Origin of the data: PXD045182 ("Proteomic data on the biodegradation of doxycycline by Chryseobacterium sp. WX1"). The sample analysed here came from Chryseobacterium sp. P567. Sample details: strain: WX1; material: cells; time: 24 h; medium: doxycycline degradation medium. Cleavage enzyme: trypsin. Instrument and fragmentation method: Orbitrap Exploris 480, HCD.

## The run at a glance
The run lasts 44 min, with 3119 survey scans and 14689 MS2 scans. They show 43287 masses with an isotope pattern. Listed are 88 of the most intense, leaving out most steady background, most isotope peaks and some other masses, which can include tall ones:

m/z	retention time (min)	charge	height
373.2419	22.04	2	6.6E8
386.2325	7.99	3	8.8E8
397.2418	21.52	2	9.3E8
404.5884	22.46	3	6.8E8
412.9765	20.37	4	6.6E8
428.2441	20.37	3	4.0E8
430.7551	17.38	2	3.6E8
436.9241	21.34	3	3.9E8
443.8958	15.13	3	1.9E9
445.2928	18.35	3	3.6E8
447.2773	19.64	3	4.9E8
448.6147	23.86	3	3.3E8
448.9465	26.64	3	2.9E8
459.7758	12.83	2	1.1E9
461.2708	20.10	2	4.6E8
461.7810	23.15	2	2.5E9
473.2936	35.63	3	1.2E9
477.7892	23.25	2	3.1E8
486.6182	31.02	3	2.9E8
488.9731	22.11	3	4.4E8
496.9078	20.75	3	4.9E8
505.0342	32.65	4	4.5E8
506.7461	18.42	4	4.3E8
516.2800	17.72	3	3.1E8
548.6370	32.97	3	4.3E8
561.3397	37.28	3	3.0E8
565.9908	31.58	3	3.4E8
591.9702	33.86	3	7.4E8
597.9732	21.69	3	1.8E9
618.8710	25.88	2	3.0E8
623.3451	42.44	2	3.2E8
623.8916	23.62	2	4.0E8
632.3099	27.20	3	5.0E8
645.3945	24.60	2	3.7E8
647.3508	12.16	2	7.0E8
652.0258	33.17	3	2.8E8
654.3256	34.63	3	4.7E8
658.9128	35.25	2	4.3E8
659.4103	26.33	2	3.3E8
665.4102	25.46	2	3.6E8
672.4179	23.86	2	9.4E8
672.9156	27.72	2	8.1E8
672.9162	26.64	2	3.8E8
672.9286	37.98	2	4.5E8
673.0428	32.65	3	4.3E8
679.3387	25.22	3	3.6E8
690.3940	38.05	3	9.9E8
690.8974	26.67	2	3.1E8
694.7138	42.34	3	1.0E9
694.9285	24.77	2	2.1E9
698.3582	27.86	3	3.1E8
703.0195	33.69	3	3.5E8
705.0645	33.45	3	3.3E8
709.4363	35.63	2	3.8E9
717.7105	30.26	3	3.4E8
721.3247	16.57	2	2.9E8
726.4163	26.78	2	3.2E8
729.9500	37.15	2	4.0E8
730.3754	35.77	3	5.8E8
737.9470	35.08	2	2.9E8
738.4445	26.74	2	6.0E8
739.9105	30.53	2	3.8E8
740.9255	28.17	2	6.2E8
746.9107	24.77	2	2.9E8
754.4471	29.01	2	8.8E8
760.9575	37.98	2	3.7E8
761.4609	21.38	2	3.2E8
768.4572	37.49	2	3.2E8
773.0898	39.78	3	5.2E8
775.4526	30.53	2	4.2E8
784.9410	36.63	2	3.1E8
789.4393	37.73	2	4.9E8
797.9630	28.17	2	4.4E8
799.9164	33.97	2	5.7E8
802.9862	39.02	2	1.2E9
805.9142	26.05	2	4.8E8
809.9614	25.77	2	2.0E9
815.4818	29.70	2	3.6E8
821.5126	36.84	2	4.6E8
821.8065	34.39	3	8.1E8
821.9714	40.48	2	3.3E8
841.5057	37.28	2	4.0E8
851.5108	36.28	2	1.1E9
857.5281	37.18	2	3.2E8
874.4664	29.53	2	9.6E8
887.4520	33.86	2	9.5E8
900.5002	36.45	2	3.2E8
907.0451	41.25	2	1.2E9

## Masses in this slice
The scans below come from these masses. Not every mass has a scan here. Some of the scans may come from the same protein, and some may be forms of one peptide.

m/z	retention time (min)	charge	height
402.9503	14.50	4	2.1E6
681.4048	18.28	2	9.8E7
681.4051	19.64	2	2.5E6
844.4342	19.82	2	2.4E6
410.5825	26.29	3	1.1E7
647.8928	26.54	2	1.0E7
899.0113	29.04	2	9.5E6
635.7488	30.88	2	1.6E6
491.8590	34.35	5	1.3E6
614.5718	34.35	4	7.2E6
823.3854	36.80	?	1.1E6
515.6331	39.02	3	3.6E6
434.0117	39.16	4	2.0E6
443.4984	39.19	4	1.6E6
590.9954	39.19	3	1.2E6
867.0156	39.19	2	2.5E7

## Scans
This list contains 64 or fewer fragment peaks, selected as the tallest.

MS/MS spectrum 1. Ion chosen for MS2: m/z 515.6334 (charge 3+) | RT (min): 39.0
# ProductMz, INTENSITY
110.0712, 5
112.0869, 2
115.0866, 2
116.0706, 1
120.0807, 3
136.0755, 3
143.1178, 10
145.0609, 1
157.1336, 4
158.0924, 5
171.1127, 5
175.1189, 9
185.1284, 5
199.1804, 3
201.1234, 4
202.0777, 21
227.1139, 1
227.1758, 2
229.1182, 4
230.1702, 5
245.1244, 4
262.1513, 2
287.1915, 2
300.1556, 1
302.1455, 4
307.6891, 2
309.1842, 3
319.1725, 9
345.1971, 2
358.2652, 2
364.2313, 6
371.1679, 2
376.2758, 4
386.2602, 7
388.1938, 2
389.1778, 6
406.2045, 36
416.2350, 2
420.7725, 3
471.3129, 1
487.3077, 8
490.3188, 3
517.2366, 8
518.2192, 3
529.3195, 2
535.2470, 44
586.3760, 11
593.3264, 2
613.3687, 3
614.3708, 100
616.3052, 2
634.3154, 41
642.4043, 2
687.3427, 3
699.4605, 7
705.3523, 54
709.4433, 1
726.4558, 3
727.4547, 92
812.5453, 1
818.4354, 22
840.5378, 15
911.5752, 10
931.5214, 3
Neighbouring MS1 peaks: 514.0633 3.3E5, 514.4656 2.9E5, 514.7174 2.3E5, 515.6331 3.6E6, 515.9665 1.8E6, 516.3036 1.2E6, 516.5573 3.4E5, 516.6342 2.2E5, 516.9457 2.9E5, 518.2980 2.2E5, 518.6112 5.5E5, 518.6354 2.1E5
Peak labels: 112.0869: immonium R-NH3, 143.1178: internal AV-CO, 145.0609: internal SG, 157.1336: internal LA-CO, 158.0924: y1-NH3+, 171.1127: internal AV, 175.1189: y1+, 185.1284: internal LA, 199.1804: internal LL-CO, 201.1234: internal VE-CO, 227.1758: internal LL, 229.1182: internal VE, 230.1702: cleaved tag, 245.1244: y2-NH3+, 262.1513: y2+, 287.1915: b1+, 300.1556: internal AVE, 302.1455: y3-NH3+, 319.1725: y3+, 358.2652: a2+, 386.2602: b2+, 388.1938: y4-H2O+, 389.1778: y4-NH3+, 406.2045: y4+, 487.3077: a3+, 517.2366: y5-H2O+, 518.2192: y5-NH3+, 535.2470: y5+, 586.3760: a4+, 614.3708: b4+, 616.3052: y6-H2O+, 634.3154: y6+, 687.3427: y7-H2O+, 699.4605: a5+, 705.3523: y7+, 709.4433: b5-H2O+, 727.4547: b5+, 812.5453: a6+, 818.4354: y8+, 840.5378: b6+, 911.5752: b7+, 931.5214: y9+
Sequences that fit:
* (tmt)-GVEVLLAVESGSR: 0.99
Source protein: Nucleotidyltransferase domain-containing protein (EG352_21500, A0AAD1DWR8, Chryseobacterium indologenes)

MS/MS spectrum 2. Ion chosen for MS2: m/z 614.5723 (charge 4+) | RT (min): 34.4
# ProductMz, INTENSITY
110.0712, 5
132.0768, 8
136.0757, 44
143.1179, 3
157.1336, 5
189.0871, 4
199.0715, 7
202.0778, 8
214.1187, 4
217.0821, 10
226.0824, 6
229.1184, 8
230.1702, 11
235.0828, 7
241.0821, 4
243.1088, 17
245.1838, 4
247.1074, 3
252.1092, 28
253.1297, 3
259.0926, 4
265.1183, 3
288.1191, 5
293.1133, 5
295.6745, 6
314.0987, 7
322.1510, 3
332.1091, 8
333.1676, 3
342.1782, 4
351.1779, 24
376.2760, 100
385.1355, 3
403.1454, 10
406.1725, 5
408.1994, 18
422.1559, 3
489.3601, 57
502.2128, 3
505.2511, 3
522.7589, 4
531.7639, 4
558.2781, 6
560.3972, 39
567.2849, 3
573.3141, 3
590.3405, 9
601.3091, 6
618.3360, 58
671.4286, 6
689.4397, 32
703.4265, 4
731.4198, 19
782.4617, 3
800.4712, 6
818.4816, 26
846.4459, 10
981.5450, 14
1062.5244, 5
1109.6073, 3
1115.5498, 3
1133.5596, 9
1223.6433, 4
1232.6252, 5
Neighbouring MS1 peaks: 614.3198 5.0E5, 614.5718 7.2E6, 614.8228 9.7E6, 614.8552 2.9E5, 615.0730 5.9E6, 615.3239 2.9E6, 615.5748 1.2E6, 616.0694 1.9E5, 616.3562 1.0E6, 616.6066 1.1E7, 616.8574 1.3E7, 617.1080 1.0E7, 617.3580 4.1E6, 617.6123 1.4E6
Peak labels: 110.0712: immonium H, 136.0757: immonium Y, 189.0871: internal DT-CO, 199.0715: internal DT-H2O, 214.1187: internal VN, 217.0821: internal DT, 229.1184: internal ID, 230.1702: cleaved tag, 235.0828: b2-NH3+, 241.0821: internal EE-H2O, 243.1088: internal NQ, 245.1838: y2++, 252.1092: b2+, 253.1297: b5++, 259.0926: internal EE, 265.1183: internal YE-CO, 288.1191: internal TDA, 293.1133: internal YE, 314.0987: internal DTD-H2O, 332.1091: internal DTD, 333.1676: b3-H2O+, 342.1782: internal VNQ, 351.1779: b3+, 376.2760: y1+, 403.1454: internal DTDA, 406.1725: internal NQY, 408.1994: b4+, 422.1559: internal YEE, 489.3601: y2+, 505.2511: b5+, 522.7589: b10-H2O++, 531.7639: b10++, 558.2781: b11-H2O++, 560.3972: y3+, 567.2849: b11++, 590.3405: a6+, 601.3091: b6-NH3+, 618.3360: b6+, 671.4286: y4-H2O+, 689.4397: y4+, 703.4265: a7+, 731.4198: b7+, 800.4712: y5-H2O+, 818.4816: y5+, 846.4459: b8+, 981.5450: y6+, 1062.5244: b10+, 1109.6073: y7+, 1115.5498: b11-H2O+, 1133.5596: b11+, 1223.6433: y8+, 1232.6252: b12+
Sequences that fit:
* NHVGPLIDTDAVNQYEEAIK(tmt): 0.99
Source protein: aldehyde dehydrogenase (NAD(+)) (EG352_02380, A0A1Z3VZU3, Chryseobacterium indologenes)

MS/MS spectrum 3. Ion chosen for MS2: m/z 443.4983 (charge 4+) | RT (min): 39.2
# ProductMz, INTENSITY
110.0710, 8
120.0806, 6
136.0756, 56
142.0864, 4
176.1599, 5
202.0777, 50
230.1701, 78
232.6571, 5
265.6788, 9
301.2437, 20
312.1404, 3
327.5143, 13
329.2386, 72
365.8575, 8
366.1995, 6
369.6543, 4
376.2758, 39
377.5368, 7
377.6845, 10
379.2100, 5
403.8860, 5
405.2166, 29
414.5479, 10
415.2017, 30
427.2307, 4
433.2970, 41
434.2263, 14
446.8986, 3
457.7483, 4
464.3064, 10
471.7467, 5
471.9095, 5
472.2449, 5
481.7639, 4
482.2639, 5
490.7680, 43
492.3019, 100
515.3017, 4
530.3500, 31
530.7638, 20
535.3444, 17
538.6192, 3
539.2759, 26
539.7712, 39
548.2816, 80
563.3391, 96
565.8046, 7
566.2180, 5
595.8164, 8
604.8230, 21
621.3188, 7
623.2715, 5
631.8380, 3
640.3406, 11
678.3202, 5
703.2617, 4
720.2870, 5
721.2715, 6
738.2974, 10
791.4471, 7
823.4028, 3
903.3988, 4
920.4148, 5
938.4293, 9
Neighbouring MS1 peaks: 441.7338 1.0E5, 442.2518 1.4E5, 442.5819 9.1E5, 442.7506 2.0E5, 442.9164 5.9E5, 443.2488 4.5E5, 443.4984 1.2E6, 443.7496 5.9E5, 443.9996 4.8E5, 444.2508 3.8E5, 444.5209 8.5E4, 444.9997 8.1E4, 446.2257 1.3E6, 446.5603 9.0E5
Peak labels: 136.0756: immonium Y, 230.1701: cleaved tag, 265.6788: y3++, 301.2437: a1+, 329.2386: b1+, 376.2758: y1+, 377.6845: y5++, 433.2970: y2+, 434.2263: y6++, 464.3064: a2+, 481.7639: y7-H2O++, 482.2639: y7-H2O++ isotope, 490.7680: y7++, 492.3019: b2+, 530.3500: y3+, 535.3444: a3+, 539.2759: y8-H2O++, 539.7712: y8-NH3++, 548.2816: y8++, 563.3391: b3+, 595.8164: y9-H2O++, 604.8230: y9++, 640.3406: y10++, 791.4471: b5+
Sequences that fit:
* (tmt)-VYAIDIIGEPGK(tmt), carrying a calcium ion in place of two protons (+37.947 Da) at an undetermined site: 0.90
Source protein: Alpha/beta hydrolase (EU348_06875, A0A411DKM3, Chryseobacterium indologenes)

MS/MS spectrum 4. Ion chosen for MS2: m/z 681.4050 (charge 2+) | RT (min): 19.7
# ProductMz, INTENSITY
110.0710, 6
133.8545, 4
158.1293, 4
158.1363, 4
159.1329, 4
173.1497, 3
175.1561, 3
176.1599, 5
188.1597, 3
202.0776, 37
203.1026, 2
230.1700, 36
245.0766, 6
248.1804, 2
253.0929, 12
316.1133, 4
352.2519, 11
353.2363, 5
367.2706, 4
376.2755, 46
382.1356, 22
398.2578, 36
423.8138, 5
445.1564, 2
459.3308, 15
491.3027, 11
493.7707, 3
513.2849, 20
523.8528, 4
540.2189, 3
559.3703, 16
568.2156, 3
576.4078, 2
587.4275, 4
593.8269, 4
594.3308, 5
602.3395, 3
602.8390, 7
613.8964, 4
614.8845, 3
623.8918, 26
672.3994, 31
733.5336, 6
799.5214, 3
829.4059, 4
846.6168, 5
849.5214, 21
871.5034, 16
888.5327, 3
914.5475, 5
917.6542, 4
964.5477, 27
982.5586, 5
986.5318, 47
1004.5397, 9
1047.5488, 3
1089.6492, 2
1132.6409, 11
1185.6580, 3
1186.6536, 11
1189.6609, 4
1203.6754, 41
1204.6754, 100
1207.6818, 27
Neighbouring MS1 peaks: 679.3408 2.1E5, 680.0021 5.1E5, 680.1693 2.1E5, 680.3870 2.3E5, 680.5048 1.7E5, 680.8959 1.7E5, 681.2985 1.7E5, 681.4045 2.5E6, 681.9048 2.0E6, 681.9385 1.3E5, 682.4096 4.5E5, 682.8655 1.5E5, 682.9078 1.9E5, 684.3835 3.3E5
Peak labels: 230.1700: cleaved tag, 245.0766: b2+, 316.1133: b3+, 376.2755: y1+, 445.1564: b4+, 459.3308: y4++, 493.7707: b7++, 523.8528: y5++, 559.3703: y6++, 614.8845: y7-H2O++, 623.8918: y7++, 672.3994: precursor-H2O++, 733.5336: y2+, 846.6168: y3+, 917.6542: y4+, 986.5318: b7+
Sequences that fit:
* DEAEALK(tmt)K(tmt): 0.99
Source protein: Large ribosomal subunit protein bL12 (rplL, A0A1Z3W4W9, Chryseobacterium indologenes)

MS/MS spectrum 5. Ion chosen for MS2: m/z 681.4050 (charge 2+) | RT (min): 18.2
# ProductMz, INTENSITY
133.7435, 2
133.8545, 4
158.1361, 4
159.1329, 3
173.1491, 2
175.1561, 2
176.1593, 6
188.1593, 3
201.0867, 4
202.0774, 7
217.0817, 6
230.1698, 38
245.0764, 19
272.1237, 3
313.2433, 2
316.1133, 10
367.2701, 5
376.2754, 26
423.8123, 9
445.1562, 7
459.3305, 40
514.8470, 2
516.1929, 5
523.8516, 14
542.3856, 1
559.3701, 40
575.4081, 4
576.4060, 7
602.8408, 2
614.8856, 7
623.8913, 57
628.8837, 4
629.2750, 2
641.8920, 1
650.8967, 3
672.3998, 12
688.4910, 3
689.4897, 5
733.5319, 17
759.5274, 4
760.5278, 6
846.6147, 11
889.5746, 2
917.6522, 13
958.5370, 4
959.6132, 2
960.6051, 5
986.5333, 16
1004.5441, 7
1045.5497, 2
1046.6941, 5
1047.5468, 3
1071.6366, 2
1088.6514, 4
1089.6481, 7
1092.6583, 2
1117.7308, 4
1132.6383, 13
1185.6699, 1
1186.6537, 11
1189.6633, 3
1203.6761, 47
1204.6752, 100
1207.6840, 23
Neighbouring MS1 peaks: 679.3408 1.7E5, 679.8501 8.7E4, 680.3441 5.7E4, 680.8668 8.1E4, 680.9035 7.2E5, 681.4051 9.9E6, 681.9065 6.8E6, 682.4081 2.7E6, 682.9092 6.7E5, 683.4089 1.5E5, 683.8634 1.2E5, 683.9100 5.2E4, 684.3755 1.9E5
Same precursor as scan 4. Recurring here: scan 4's y1+, y2+, y3+, y4+, y4++, y5++, y6++ and y7++.
Peak labels: 201.0867: internal EA, 217.0817: a2+, 230.1698: cleaved tag, 245.0764: b2+, 272.1237: internal AEA, 316.1133: b3+, 376.2754: y1+, 445.1562: b4+, 459.3305: y4++, 514.8470: y5-H2O++, 516.1929: b5+, 523.8516: y5++, 542.3856: internal ALK(tmt), 559.3701: y6++, 614.8856: y7-H2O++, 623.8913: y7++, 629.2750: b6+, 672.3998: precursor-H2O++, 733.5319: y2+, 846.6147: y3+, 917.6522: y4+, 958.5370: a7+, 986.5333: b7+, 1046.6941: y5+, 1117.7308: y6+
Sequences that fit:
* DEAEALK(tmt)K(tmt): 0.99
Source protein: Large ribosomal subunit protein bL12 (rplL, A0A1Z3W4W9, Chryseobacterium indologenes)

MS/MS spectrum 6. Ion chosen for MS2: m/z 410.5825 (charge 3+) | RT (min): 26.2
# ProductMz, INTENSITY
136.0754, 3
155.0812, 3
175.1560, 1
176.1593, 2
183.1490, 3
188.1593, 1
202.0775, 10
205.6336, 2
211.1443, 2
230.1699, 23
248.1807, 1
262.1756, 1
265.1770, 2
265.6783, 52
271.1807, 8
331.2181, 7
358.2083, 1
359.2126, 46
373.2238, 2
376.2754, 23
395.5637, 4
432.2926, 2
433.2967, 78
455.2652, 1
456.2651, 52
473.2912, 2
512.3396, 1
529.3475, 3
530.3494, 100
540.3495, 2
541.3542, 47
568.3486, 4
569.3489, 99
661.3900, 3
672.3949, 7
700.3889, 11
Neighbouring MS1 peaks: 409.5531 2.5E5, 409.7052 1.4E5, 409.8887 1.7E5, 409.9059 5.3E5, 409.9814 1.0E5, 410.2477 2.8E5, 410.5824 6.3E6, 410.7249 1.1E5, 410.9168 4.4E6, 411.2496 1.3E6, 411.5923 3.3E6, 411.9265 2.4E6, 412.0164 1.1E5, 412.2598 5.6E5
Peak labels: 155.0812: internal PG, 183.1490: internal PI-CO, 211.1443: internal PI, 230.1699: cleaved tag, 265.6783: y3++, 331.2181: a1+, 359.2126: b1+, 376.2754: y1+, 433.2967: y2+, 456.2651: b2+, 512.3396: y3-H2O+, 530.3494: y3+, 541.3542: a3+, 569.3489: b3+, 661.3900: y4+, 672.3949: a4+, 700.3889: b4+
Sequences that fit:
* (tmt)-EPIMPGK(tmt): 0.90
Source protein: DUF1573 domain-containing protein (EU348_01980, A0A411DHZ0, Chryseobacterium indologenes)

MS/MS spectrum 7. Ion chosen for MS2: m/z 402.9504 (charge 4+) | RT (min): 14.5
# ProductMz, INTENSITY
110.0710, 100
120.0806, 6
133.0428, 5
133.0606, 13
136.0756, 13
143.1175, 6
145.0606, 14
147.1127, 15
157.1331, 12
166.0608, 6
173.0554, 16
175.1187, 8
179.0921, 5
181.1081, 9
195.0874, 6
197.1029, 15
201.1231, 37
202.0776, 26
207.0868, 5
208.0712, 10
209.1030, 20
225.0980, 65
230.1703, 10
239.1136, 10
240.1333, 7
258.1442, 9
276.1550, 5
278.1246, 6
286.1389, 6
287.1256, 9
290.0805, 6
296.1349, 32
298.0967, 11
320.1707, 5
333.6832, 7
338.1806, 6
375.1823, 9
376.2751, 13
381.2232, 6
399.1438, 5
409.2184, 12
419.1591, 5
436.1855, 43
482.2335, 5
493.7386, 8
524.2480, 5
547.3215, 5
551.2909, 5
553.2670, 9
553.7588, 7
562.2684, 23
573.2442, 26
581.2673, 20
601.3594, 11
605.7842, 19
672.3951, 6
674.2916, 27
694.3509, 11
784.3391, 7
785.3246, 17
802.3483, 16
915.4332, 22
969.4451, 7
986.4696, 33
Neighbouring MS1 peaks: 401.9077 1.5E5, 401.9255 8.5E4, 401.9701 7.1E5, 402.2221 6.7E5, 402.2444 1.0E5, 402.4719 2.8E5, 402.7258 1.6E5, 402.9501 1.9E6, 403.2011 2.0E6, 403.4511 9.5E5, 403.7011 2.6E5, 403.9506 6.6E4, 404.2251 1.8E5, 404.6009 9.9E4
Peak labels: no assignments
Sequences that fit: no confident match

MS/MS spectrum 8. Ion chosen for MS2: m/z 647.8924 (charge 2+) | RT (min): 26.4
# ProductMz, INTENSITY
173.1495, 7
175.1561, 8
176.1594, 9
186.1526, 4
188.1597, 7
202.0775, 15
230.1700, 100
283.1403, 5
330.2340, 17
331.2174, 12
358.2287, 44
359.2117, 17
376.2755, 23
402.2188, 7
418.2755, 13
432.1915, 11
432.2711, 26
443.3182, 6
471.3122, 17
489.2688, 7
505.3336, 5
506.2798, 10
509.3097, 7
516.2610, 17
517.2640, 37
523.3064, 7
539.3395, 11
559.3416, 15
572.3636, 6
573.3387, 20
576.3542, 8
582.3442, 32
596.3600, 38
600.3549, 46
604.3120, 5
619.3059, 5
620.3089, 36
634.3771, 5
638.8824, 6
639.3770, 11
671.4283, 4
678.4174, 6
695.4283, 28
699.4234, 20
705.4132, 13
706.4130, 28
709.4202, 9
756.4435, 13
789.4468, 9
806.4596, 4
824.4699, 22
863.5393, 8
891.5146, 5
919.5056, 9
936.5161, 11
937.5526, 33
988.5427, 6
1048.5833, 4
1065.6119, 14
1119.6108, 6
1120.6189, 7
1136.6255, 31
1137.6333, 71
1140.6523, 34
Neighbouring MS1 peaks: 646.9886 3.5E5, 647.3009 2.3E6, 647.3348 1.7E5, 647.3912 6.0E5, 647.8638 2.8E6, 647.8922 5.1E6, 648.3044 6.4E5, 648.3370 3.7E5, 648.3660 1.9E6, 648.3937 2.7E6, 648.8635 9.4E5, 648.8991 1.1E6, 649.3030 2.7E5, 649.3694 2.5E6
Peak labels: 230.1700: cleaved tag, 330.2340: a1+, 358.2287: b1+, 376.2755: y1+, 443.3182: a2+, 471.3122: b2+, 539.3395: y2+, 572.3636: a3+, 582.3442: b3-H2O+, 596.3600: y3+, 600.3549: b3+, 638.8824: precursor-H2O++, 639.3770: precursor-NH3++, 671.4283: a4+, 695.4283: y4+, 699.4234: b4+, 756.4435: b5+, 806.4596: y5-H2O+, 824.4699: y5+, 891.5146: a6+, 919.5056: b6+, 937.5526: y6+
Sequences that fit:
* (tmt)-QLEVGYK(tmt): 0.99
Source protein: TonB-dependent receptor (EU348_06015, A0A411DK81, Chryseobacterium indologenes)

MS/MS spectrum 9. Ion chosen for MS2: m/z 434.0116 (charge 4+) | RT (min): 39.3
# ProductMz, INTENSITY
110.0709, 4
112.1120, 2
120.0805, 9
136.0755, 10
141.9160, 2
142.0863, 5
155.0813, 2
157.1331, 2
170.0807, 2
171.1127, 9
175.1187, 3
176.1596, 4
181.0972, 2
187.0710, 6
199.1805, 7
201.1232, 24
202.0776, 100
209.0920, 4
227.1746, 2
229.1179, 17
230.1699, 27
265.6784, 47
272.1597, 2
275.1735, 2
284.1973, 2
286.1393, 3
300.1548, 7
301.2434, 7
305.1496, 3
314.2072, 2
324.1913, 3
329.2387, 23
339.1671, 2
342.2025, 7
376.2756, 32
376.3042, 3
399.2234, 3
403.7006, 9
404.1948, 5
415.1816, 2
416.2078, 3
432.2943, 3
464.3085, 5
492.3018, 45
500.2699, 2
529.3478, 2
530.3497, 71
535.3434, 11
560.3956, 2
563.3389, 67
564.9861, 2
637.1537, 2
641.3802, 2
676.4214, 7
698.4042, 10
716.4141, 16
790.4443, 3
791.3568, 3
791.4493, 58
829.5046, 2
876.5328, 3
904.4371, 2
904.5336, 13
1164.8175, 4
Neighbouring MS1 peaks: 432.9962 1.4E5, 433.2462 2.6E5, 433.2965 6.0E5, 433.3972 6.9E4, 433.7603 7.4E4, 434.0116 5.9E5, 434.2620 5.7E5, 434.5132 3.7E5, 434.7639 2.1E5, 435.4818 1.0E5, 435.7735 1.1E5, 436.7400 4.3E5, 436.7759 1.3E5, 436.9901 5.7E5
Compared with scan 3, this peptide measures about 37.95 Da lighter. The peaks in common include scan 3's b1+, b2+, b3+, b5+, y1+, y3+ and y3++.
Peak labels: 136.0755: immonium Y, 155.0813: internal PG, 171.1127: internal IG, 187.0710: internal GE, 199.1805: internal II-CO, 201.1232: internal ID-CO, 227.1746: internal II, 229.1179: internal ID, 230.1699: cleaved tag, 265.6784: y3++, 284.1973: internal IIG, 300.1548: internal AID, 301.2434: a1+, 329.2387: b1+, 342.2025: internal IDI, 376.2756: y1+, 399.2234: internal DIIG, 464.3085: a2+, 492.3018: b2+, 530.3497: y3+, 535.3434: a3+, 563.3389: b3+, 641.3802: y4-H2O+, 676.4214: b4+, 698.4042: y5-H2O+, 716.4141: y5+, 791.4493: b5+, 829.5046: y6+, 876.5328: a6+, 904.5336: b6+
Sequences that fit:
* (tmt)-VYAIDIIGEPGK(tmt): 0.99
Source protein: Alpha/beta hydrolase (EU348_06875, A0A411DKM3, Chryseobacterium indologenes)

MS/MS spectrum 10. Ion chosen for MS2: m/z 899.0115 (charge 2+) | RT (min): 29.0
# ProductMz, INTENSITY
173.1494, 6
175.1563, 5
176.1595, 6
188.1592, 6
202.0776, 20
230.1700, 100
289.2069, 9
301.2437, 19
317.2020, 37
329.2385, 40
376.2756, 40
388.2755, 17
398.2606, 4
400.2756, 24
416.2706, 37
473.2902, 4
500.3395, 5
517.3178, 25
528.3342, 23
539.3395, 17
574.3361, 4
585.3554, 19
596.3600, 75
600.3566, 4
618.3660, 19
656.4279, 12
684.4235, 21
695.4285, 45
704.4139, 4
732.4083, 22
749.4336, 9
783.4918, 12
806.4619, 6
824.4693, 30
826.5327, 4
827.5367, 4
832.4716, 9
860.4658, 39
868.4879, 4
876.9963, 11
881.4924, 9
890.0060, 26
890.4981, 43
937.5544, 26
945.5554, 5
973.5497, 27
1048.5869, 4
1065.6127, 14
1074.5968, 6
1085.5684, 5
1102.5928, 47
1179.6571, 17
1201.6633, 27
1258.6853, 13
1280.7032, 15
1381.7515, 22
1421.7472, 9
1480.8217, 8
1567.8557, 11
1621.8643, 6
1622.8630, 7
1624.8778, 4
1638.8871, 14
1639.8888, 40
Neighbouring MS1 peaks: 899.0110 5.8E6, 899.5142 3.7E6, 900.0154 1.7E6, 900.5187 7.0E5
Compared with scan 8, this peptide measures about 502.24 Da heavier. Recurring here: that scan's y1+, y2+, y3+, y4+, y5+ and y6+. Moved by the same mass: that scan's b1+ to 860.4658 (b6+ here), b2+ to 973.5497 (b7+ here), b3+ to 1102.5928 (b8+ here), b4+ to 1201.6633 (b9+ here), b5+ to 1258.6853 (b10+ here).
Peak labels: 230.1700: cleaved tag, 289.2069: a1+, 317.2020: b1+, 376.2756: y1+, 388.2755: a2+, 398.2606: b2-H2O+, 416.2706: b2+, 517.3178: b3+, 539.3395: y2+, 596.3600: y3+, 600.3566: b4-H2O+, 618.3660: b4+, 695.4285: y4+, 704.4139: a5+, 732.4083: b5+, 806.4619: y5-H2O+, 824.4693: y5+, 832.4716: a6+, 860.4658: b6+, 890.0060: precursor-H2O++, 890.4981: precursor-NH3++, 937.5544: y6+, 945.5554: a7+, 973.5497: b7+, 1048.5869: y7-NH3+, 1065.6127: y7+, 1074.5968: a8+, 1085.5684: b8-NH3+, 1102.5928: b8+, 1179.6571: y8+, 1201.6633: b9+, 1258.6853: b10+, 1280.7032: y9+, 1381.7515: y10+, 1421.7472: b11+, 1480.8217: y11+
Sequences that fit:
* (tmt)-SVTTNQLEVGYK(tmt): 0.99
Source protein: TonB-dependent receptor (EU348_06015, A0A411DK81, Chryseobacterium indologenes)

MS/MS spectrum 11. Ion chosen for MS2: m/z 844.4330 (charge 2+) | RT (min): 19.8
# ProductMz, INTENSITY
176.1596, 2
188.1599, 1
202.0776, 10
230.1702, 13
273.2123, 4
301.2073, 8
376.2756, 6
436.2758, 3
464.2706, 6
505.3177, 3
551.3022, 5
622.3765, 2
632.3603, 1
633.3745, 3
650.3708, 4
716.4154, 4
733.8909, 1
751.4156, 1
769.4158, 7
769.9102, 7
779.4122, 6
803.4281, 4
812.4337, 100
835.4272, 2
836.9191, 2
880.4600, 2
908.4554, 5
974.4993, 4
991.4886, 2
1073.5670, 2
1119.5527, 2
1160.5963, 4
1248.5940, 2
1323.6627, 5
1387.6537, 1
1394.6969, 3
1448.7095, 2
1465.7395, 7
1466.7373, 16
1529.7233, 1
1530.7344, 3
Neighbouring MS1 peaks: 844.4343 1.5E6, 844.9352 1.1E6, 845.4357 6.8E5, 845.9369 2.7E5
Peak labels: 230.1702: cleaved tag, 273.2123: a1+, 301.2073: b1+, 376.2756: y1+, 436.2758: a2+, 464.2706: b2+, 505.3177: y2+, 551.3022: b3+, 622.3765: a4+, 632.3603: b4-H2O+, 633.3745: y3+, 650.3708: b4+, 716.4154: y4-CH4SO+, 751.4156: a5+, 779.4122: b5+, 812.4337: precursor-CH4SO++, 835.4272: precursor-H2O++, 880.4600: a6+, 908.4554: b6+, 974.4993: y6-CH4SO+, 991.4886: b7-CH4SO+, 1073.5670: y7-CH4SO+, 1119.5527: y7-H2O+, 1160.5963: y8-CH4SO+, 1248.5940: b9-CH4SO+, 1323.6627: y9-CH4SO+, 1387.6537: y9+
Sequences that fit:
* (tmt)-AYSVEEM(ox)QEK(tmt): 0.99
Source protein: Uncharacterized protein (EU348_16240, A0A411DQI2, Chryseobacterium indologenes)

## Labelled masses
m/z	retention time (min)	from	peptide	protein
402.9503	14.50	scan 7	not assigned	-
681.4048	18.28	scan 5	DEAEALK(tmt)K(tmt)	rplL
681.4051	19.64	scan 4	DEAEALK(tmt)K(tmt)	rplL
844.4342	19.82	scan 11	(tmt)-AYSVEEM(ox)QEK(tmt)	Uncharacterized protein (A0A411DQI2)
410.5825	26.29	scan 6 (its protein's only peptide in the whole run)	(tmt)-EPIMPGK(tmt)	DUF1573 domain-containing protein (A0A411DHZ0) (rests on one peptide)
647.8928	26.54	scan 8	(tmt)-QLEVGYK(tmt)	TonB-dependent receptor (A0A411DK81)
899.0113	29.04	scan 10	(tmt)-SVTTNQLEVGYK(tmt)	TonB-dependent receptor (A0A411DK81)
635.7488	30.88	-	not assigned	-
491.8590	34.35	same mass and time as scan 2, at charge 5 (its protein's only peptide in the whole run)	NHVGPLIDTDAVNQYEEAIK(tmt)	aldehyde dehydrogenase (NAD(+)) (A0A1Z3VZU3) (rests on one peptide)
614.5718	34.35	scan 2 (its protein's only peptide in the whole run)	NHVGPLIDTDAVNQYEEAIK(tmt)	aldehyde dehydrogenase (NAD(+)) (A0A1Z3VZU3) (rests on one peptide)
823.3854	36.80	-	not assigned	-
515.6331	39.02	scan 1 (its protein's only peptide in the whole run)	(tmt)-GVEVLLAVESGSR	Nucleotidyltransferase domain-containing protein (A0AAD1DWR8) (rests on one peptide)
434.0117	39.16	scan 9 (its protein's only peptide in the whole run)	(tmt)-VYAIDIIGEPGK(tmt)	Alpha/beta hydrolase (A0A411DKM3) (rests on one peptide)
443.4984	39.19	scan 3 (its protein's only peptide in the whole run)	(tmt)-VYAIDIIGEPGK(tmt) + a calcium ion in place of two protons (+37.947 Da) (site open)	Alpha/beta hydrolase (A0A411DKM3) (rests on one peptide)
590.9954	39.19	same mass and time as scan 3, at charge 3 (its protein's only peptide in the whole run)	(tmt)-VYAIDIIGEPGK(tmt) plus a calcium ion in place of two protons (+37.947 Da), site not determined	Alpha/beta hydrolase (A0A411DKM3) (rests on one peptide)
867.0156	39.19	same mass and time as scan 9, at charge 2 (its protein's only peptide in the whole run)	(tmt)-VYAIDIIGEPGK(tmt)	Alpha/beta hydrolase (A0A411DKM3) (rests on one peptide)

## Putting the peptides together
- Scans 8 and 10: 2 peptides of TonB-dependent receptor (EU348_06015, A0A411DK81, Chryseobacterium indologenes). These scans cover residues 607-618 of its 809 residues.